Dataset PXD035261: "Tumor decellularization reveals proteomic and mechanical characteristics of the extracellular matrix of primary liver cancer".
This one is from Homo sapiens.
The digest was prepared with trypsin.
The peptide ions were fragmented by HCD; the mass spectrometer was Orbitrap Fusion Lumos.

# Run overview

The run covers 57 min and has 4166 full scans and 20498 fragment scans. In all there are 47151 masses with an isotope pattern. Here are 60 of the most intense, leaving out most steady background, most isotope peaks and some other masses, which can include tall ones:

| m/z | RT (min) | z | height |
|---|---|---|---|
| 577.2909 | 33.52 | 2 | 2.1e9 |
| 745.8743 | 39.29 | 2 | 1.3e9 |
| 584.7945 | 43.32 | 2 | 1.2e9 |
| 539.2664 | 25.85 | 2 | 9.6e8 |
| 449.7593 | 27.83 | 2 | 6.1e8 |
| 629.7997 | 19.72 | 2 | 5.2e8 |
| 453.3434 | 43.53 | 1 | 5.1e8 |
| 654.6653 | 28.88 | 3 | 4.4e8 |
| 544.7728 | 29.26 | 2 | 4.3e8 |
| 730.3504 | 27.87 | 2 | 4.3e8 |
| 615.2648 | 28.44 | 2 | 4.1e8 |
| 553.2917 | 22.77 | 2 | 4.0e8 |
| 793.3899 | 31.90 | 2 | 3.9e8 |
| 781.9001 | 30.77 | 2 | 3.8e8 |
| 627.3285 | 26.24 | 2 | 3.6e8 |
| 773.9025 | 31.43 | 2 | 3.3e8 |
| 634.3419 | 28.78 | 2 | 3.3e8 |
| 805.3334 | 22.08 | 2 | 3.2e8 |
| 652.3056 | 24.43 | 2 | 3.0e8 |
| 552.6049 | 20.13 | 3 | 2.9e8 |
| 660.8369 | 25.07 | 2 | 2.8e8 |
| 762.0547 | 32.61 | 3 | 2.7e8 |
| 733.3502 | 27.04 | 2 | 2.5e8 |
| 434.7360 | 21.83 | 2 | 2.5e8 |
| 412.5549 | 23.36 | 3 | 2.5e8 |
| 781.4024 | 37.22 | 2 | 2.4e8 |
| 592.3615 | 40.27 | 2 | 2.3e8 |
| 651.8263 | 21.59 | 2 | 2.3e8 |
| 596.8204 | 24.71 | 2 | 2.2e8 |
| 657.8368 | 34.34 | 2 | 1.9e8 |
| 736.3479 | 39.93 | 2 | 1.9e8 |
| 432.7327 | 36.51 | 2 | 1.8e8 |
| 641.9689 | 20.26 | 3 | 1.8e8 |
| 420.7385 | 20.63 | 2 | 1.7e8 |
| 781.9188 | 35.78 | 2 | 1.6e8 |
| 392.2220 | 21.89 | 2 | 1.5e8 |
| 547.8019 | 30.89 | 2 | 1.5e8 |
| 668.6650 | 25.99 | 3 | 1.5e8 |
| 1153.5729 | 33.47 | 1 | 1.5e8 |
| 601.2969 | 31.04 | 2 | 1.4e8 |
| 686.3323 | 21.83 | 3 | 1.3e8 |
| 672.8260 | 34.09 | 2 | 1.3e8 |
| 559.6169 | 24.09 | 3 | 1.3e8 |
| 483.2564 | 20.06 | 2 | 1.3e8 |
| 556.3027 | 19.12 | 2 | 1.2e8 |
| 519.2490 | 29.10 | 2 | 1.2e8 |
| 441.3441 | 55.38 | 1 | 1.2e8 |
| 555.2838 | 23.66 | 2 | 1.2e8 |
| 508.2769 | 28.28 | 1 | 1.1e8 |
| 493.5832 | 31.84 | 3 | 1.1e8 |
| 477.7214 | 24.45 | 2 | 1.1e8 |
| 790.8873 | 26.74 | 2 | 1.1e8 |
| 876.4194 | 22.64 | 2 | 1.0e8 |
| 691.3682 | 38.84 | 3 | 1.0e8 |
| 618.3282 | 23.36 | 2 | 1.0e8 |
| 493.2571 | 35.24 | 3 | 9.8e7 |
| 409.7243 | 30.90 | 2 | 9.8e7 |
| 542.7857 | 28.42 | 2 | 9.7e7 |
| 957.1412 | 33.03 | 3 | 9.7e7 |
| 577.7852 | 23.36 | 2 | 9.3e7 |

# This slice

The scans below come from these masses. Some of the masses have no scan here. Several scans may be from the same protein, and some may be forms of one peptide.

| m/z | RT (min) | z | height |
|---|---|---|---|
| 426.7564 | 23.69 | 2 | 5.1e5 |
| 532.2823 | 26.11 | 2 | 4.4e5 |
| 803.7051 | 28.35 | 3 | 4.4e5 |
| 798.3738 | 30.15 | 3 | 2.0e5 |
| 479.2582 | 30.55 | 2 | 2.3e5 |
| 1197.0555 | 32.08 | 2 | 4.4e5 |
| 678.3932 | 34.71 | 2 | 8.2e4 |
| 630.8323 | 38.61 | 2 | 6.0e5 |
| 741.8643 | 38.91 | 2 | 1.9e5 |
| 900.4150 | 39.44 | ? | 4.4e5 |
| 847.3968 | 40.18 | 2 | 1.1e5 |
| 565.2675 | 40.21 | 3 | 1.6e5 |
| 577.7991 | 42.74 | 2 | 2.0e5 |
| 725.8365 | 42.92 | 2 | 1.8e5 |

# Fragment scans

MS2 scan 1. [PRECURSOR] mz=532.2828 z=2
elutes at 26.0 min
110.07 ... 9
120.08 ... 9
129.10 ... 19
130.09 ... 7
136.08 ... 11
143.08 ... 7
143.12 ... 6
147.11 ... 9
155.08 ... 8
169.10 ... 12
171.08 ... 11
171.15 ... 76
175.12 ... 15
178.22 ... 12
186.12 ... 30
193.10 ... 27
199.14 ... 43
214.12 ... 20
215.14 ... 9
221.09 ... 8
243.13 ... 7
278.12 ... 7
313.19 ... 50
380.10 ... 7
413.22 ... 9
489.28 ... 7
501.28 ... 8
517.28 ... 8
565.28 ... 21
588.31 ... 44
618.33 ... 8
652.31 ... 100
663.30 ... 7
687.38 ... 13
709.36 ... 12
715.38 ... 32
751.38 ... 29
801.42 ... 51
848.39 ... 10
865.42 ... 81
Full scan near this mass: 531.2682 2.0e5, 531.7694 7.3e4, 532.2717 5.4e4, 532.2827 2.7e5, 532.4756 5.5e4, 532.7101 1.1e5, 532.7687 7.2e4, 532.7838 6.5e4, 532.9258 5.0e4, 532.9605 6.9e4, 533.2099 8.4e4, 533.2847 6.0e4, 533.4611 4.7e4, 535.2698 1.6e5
Top hit: VVNVSSVM[+15.9949]GR (99%)
Source protein: Retinol dehydrogenase 16 (RDH16, O75452)
Annotation: {"y1": 175.12, "y5": 565.28, "y6": 652.31, "y7": 751.38, "y8": 865.42, "b2": 199.14, "b3": 313.19, "y5-CH4SO": 501.28, "y6-CH4SO": 588.31, "y7-CH4SO": 687.38, "y8-CH4SO": 801.42, "y8-NH3": 848.39, "a2": 171.15, "internal-VN-CO": 186.12, "internal-VN": 214.12}

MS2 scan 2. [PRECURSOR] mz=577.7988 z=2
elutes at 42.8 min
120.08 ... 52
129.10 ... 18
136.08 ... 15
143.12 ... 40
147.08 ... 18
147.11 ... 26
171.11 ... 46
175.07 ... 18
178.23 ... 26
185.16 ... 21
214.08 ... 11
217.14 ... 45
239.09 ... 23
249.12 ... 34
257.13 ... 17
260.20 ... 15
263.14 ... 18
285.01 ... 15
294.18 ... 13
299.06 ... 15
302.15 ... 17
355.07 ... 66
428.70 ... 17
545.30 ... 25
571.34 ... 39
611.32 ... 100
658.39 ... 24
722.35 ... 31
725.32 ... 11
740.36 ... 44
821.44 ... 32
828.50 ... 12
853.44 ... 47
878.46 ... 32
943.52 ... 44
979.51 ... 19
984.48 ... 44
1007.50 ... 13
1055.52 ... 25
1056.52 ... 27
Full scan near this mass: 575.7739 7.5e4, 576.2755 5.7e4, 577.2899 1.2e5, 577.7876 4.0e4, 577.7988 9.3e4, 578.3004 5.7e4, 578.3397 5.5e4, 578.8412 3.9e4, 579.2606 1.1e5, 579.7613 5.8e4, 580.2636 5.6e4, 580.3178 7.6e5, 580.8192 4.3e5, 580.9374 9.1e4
Top hit: VAMIEPGYFK (99%)
Source protein: Retinol dehydrogenase 16 (RDH16, O75452)
Annotation: {"y1": 147.11, "y2": 294.18, "y5": 611.32, "y6": 740.36, "y7": 853.44, "y8": 984.48, "y9": 1055.52, "b2": 171.11, "b3": 302.15, "y1-H2O": 129.10, "y6-H2O": 722.35, "a2": 143.12, "immonium F": 120.08, "immonium Y": 136.08, "y9 iso1": 1056.52}

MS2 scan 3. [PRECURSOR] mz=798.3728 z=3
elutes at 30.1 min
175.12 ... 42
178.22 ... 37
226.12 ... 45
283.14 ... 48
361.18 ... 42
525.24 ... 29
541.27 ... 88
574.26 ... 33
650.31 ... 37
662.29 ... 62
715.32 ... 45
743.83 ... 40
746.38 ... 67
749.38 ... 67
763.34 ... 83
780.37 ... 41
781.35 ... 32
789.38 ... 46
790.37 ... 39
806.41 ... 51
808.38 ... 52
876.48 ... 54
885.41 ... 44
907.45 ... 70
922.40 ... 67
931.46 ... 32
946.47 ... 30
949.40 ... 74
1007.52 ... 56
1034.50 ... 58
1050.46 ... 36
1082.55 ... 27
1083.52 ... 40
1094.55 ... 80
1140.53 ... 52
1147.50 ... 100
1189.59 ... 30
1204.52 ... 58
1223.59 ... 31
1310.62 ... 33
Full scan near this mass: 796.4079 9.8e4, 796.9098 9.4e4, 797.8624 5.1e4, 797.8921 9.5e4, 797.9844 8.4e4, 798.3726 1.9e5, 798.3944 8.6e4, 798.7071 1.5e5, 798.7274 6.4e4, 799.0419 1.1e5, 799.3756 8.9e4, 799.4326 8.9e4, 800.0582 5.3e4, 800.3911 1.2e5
Top hit: TGPP[+15.9949]GP[+15.9949]P[+15.9949]GVVGPQGPTGETGPM[+15.9949]GER (10%); else TGP[+15.9949]P[+15.9949]GPP[+15.9949]GVVGPQGPTGETGPM[+15.9949]GER (10%); else TGPP[+15.9949]GP[+15.9949]P[+15.9949]GVVGPQGPTGETGP[+15.9949]MGER (10%); else TGP[+15.9949]P[+15.9949]GPP[+15.9949]GVVGPQGPTGETGP[+15.9949]MGER (10%)
The doubt is over which residue is modified.
Source protein: Collagen alpha-1(V) chain (COL5A1, P20908), if the peptide is right
Annotation (first sequence): {"y1": 175.12, "y3": 361.18, "y6": 662.29, "y7": 763.34, "y9": 949.40, "y10": 1050.46, "y11": 1147.50, "y11^2": 574.26, "y12": 1204.52, "y14^2": 715.32, "y15^2": 743.83, "b9": 808.38, "b10": 907.45, "b13": 1189.59, "y5-CH4SO": 541.27, "y9-CH4SO": 885.41, "y12-CH4SO": 1140.53, "b9-H2O": 790.37, "b11-H2O": 946.47, "internal-PQ": 226.12, "internal-GPQ": 283.14}

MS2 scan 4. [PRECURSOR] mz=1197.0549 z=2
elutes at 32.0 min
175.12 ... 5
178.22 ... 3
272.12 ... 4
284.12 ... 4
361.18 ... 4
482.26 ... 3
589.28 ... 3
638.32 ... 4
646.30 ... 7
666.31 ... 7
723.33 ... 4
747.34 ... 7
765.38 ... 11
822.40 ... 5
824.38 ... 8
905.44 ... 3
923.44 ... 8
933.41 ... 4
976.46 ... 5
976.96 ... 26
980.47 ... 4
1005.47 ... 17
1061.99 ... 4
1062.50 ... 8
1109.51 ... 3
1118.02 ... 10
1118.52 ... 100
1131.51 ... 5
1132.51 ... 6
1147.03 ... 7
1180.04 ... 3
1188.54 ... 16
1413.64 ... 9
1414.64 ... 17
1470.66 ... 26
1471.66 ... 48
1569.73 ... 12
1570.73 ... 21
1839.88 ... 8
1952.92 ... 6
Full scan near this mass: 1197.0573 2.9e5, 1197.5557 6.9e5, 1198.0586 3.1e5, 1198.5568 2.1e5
Top hit: TGP[+15.9949]P[+15.9949]GP[+15.9949]P[+15.9949]GVVGPQGPTGETGPMGER (75%)
Source protein: Collagen alpha-1(V) chain (COL5A1, P20908), if the peptide is right
Annotation: {"y1": 175.12, "y3": 361.18, "y5": 589.28, "y6": 646.30, "y7": 747.34, "y9": 933.41, "y11": 1131.51, "y12": 1188.54, "y14": 1413.64, "y15": 1470.66, "y16": 1569.73, "y20^2": 976.46, "y23^2": 1118.02, "b3": 272.12, "b9": 824.38, "b10": 923.44, "b11": 980.47, "y23-NH3^2": 1109.51, "b10-H2O": 905.44, "internal-GP[+15.9949]P[+15.9949]": 284.12, "internal-P[+15.9949]P[+15.9949]GVV": 482.26, "y11 iso1": 1132.51, "y16 iso1": 1570.73}

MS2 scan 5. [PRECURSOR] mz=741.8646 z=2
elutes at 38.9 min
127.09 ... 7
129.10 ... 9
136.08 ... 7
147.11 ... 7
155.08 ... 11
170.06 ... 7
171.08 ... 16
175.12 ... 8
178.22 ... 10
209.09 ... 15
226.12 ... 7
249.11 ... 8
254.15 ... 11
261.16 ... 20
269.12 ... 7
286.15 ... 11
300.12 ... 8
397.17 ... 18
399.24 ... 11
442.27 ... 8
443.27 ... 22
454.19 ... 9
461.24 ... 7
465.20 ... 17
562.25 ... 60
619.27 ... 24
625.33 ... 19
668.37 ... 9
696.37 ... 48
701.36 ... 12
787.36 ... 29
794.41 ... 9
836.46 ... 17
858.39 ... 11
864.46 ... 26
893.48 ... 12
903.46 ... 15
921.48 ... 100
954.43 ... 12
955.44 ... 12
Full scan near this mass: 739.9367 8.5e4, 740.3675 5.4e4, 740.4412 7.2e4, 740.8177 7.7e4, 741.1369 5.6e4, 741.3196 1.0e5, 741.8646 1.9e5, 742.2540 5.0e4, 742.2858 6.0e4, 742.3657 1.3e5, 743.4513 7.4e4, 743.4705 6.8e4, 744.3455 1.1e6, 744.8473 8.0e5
Top hit: ERIPEAPAGPPSDF (99%)
Source protein: Talin-1 (TLN1, Q9Y490)
Annotation: {"y4": 465.20, "y5": 562.25, "y6": 619.27, "y8": 787.36, "y9": 858.39, "b2": 286.15, "b3": 399.24, "b5": 625.33, "b6": 696.37, "b8": 864.46, "b9": 921.48, "b9^2": 461.24, "b2-NH3": 269.12, "b9-H2O": 903.46, "a6": 668.37, "a8": 836.46, "a9": 893.48, "internal-GP-CO": 127.09, "internal-GP": 155.08, "internal-PAG": 226.12, "internal-PSD": 300.12, "internal-PPSD": 397.17}

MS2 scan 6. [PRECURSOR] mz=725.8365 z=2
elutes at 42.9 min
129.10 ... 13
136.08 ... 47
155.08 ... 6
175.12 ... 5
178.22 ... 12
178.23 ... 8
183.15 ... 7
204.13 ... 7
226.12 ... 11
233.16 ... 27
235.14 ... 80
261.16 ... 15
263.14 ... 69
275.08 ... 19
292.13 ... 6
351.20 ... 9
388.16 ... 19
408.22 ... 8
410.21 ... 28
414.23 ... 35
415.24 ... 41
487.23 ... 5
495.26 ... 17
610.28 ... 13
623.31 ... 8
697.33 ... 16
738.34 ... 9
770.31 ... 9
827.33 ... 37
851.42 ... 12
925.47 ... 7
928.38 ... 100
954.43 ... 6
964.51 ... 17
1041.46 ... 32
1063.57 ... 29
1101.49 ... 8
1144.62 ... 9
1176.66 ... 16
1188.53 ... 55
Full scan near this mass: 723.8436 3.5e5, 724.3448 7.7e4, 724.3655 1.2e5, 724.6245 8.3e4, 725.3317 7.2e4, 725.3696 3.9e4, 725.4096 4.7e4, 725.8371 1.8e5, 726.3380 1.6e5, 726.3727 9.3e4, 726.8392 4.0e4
Top hit: YVFITGC[+57.0215]DSGFGK (99%)
Source protein: Retinol dehydrogenase 16 (RDH16, O75452)
Annotation: {"y2": 204.13, "y3": 351.20, "y4": 408.22, "y5": 495.26, "y6": 610.28, "y7": 770.31, "y8": 827.33, "y9": 928.38, "y10": 1041.46, "y11": 1188.53, "b2": 263.14, "b3": 410.21, "y1-H2O": 129.10, "a2": 235.14, "internal-FI-CO": 233.16, "internal-FI": 261.16, "internal-SGF": 292.13, "immonium Y": 136.08}

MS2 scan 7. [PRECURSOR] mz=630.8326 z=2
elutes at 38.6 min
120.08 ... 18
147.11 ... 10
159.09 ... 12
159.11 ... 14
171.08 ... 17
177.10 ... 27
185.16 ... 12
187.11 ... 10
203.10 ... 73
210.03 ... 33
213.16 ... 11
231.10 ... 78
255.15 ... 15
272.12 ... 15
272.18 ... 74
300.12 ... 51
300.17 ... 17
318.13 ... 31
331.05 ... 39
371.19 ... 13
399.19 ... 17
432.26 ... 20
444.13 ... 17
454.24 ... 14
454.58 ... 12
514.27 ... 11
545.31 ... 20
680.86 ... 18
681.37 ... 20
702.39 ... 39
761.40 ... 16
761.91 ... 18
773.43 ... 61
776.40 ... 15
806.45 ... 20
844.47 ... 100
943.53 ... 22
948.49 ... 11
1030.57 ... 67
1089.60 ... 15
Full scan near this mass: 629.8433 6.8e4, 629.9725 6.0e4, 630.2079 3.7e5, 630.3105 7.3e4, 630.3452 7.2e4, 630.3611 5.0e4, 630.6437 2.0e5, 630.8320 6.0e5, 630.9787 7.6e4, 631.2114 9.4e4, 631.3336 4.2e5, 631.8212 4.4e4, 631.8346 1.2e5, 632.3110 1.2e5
Top hit: TESVAAAAQWVK (99%)
Source protein: Retinol dehydrogenase 16 (RDH16, O75452)
Annotation: {"y1": 147.11, "y3": 432.26, "y6": 702.39, "y7": 773.43, "y8": 844.47, "y9": 943.53, "y10": 1030.57, "b2": 231.10, "b3": 318.13, "b3-H2O": 300.12, "b4-H2O": 399.19, "a2": 203.10, "internal-SV-CO": 159.11, "internal-SV": 187.11, "immonium W": 159.09}

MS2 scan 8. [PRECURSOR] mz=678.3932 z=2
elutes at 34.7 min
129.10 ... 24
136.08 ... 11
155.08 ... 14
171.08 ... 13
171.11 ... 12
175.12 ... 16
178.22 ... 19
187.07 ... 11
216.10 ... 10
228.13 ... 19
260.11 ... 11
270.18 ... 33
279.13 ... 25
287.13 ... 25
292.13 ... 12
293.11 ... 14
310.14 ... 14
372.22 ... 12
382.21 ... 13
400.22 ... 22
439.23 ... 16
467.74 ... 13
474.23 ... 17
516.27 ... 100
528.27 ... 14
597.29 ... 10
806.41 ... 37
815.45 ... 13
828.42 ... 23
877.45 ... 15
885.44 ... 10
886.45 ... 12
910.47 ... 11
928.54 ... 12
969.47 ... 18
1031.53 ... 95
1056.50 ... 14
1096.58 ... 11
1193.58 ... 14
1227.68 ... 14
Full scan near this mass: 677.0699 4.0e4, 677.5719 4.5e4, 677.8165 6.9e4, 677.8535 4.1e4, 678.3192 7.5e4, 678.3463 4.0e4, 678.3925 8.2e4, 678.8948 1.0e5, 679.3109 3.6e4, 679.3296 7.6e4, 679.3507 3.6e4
Top hit: KAEVLSEEPILK (90%)
Source protein: eIF5-mimic protein 2 (BZW1, Q7L1Q6)
Annotation: {"y7": 815.45, "y8": 928.54, "y11": 1227.68, "b8": 886.45, "b10": 1096.58, "y1-H2O": 129.10}

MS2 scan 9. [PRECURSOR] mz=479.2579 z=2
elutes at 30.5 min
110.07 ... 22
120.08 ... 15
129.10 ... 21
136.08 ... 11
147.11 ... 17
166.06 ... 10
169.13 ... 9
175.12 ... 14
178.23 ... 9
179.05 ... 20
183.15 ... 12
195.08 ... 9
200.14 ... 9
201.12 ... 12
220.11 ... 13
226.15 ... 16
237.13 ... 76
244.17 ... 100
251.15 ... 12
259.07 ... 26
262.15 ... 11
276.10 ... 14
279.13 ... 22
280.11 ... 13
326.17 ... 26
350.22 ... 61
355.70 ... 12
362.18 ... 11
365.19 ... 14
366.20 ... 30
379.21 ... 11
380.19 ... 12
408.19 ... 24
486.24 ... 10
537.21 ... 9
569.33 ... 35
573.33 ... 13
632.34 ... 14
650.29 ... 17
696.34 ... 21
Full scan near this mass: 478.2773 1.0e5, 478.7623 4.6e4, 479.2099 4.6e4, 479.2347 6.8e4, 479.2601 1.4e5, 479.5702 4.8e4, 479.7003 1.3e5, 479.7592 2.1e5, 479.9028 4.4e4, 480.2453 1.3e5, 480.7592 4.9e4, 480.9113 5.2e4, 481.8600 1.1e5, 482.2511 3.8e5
Top hit: QM[+15.9949]IPLDPK (99%)
Source protein: Thrombospondin-1 (THBS1, P07996)
Annotation: {"y1": 147.11, "y2": 244.17, "y5": 569.33, "b2": 276.10, "b4": 486.24, "y1-H2O": 129.10, "y2-H2O": 226.15, "b2-NH3": 259.07, "b6-H2O": 696.34, "internal-PLD": 326.17}

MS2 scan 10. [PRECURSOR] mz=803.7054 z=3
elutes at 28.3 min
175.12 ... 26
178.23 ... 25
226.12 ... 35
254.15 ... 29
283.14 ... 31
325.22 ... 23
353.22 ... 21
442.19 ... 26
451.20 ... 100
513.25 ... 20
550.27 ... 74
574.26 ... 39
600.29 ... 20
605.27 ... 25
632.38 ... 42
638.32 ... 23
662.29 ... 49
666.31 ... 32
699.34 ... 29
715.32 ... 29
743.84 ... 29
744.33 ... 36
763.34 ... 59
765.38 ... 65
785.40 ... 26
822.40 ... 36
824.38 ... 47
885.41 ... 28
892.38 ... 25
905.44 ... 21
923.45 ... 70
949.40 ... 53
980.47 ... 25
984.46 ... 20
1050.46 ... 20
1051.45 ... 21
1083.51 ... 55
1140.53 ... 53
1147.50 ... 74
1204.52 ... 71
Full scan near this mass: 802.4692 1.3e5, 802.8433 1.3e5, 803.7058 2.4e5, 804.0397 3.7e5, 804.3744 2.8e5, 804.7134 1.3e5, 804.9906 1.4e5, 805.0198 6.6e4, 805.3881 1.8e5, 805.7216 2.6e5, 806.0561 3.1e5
Top hit: TGP[+15.9949]P[+15.9949]GP[+15.9949]P[+15.9949]GVVGPQGPTGETGPM[+15.9949]GER (45%); else TGP[+15.9949]P[+15.9949]GP[+15.9949]P[+15.9949]GVVGPQGPTGETGP[+15.9949]MGER (25%)
The doubt is over which residue is modified.
Source protein: Collagen alpha-1(V) chain (COL5A1, P20908), if the peptide is right
Annotation (first sequence): {"y1": 175.12, "y5": 605.27, "y6": 662.29, "y7": 763.34, "y8": 892.38, "y9": 949.40, "y10": 1050.46, "y11": 1147.50, "y11^2": 574.26, "y12": 1204.52, "y14^2": 715.32, "y15^2": 743.84, "y20^2": 984.46, "b5": 442.19, "b9": 824.38, "b10": 923.45, "b11": 980.47, "y7-CH4SO": 699.34, "y9-CH4SO": 885.41, "y11-CH4SO": 1083.51, "y12-CH4SO": 1140.53, "b10-H2O": 905.44, "internal-PQ": 226.12, "internal-VGP": 254.15, "internal-GPQ": 283.14, "internal-VVGP": 353.22, "y15^2 iso1": 744.33, "y10 iso1": 1051.45}

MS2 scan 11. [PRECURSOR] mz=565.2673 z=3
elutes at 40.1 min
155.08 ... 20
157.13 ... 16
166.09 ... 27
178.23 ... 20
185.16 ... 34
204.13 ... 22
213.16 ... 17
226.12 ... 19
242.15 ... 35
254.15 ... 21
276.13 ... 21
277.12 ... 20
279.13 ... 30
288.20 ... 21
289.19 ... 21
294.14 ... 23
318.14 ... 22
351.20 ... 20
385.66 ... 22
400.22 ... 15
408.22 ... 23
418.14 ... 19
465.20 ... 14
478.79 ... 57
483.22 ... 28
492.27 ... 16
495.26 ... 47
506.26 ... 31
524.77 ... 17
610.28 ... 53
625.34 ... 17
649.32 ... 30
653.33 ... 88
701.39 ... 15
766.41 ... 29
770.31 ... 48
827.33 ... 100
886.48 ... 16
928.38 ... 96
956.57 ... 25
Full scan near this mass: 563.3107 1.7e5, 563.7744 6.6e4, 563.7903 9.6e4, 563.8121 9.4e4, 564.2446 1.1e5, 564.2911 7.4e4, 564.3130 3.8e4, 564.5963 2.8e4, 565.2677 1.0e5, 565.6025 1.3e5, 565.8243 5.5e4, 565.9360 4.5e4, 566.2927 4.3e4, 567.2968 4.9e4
Compared with scan 6, the neutral mass is about 243.12 Da heavier. The peaks in common include that scan's y2, y3, y4, y5, y6, y7, y8 and y9. Shifted by that mass: scan 6's b2 to 506.26 (b4 here), b3 to 653.33 (b5 here).
Top hit: DKYVFITGC[+57.0215]DSGFGK (99%)
Source protein: Retinol dehydrogenase 16 (RDH16, O75452)
Annotation: {"y2": 204.13, "y3": 351.20, "y4": 408.22, "y5": 495.26, "y6": 610.28, "y7": 770.31, "y7^2": 385.66, "y8": 827.33, "y9": 928.38, "b4": 506.26, "b5": 653.33, "b6": 766.41, "b2-H2O": 226.12, "a5": 625.34}

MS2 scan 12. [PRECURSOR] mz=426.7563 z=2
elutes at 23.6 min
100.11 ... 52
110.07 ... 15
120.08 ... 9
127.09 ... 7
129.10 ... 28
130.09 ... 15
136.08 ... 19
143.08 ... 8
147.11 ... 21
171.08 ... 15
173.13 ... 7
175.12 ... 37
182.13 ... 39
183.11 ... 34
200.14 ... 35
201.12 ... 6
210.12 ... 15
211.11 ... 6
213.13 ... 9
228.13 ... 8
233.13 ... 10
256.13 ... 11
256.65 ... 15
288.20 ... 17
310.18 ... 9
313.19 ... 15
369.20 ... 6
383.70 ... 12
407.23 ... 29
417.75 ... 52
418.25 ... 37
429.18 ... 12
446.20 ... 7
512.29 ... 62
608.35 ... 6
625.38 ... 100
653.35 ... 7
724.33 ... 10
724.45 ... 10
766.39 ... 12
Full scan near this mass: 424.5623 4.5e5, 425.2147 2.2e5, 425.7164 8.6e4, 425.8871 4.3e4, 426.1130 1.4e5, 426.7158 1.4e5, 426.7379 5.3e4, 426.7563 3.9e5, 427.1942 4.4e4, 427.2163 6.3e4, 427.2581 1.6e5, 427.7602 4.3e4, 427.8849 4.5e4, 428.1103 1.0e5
Top hit: QVLSHLR (95%)
Source protein: Retinol dehydrogenase 16 (RDH16, O75452)
Annotation: {"y1": 175.12, "y2": 288.20, "y4": 512.29, "y4^2": 256.65, "y5": 625.38, "y5^2": 313.19, "y6": 724.45, "b2": 228.13, "y5-NH3": 608.35, "b2-H2O": 210.12, "b2-NH3": 211.11, "a2": 200.14, "precursor-H2O^2": 417.75, "precursor-NH3^2": 418.25, "internal-LS-CO": 173.13, "internal-LS-H2O": 183.11, "internal-LS": 201.12, "immonium H": 110.07}

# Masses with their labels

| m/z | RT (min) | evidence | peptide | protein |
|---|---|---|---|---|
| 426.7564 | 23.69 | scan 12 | QVLSHLR | RDH16 |
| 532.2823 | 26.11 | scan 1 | VVNVSSVM[+15.9949]GR | RDH16 |
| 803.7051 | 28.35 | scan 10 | TGP[+15.9949]P[+15.9949]GP[+15.9949]P[+15.9949]GVVGPQGPTGETGPM[+15.9949]GER (only a guess) | COL5A1, if the peptide is right |
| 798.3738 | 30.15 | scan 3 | TGPP[+15.9949]GP[+15.9949]P[+15.9949]GVVGPQGPTGETGPM[+15.9949]GER (only a guess) | COL5A1, if the peptide is right |
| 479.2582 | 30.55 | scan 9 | QM[+15.9949]IPLDPK | THBS1 |
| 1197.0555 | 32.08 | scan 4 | TGP[+15.9949]P[+15.9949]GP[+15.9949]P[+15.9949]GVVGPQGPTGETGPMGER (uncertain) | COL5A1, if the peptide is right |
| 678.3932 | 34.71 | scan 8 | KAEVLSEEPILK | BZW1 |
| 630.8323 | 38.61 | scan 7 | TESVAAAAQWVK | RDH16 |
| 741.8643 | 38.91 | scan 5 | ERIPEAPAGPPSDF | TLN1 |
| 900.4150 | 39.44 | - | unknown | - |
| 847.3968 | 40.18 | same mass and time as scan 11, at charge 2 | DKYVFITGC[+57.0215]DSGFGK | RDH16 |
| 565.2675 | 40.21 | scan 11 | DKYVFITGC[+57.0215]DSGFGK | RDH16 |
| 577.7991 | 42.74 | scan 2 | VAMIEPGYFK | RDH16 |
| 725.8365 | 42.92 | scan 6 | YVFITGC[+57.0215]DSGFGK | RDH16 |

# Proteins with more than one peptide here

- Scans 1, 2, 6, 7, 11 and 12: 6 peptides of Retinol dehydrogenase 16 (RDH16, O75452). These scans cover residues 22-43, 87-98, 159-168 and 201-210 of its 317 residues.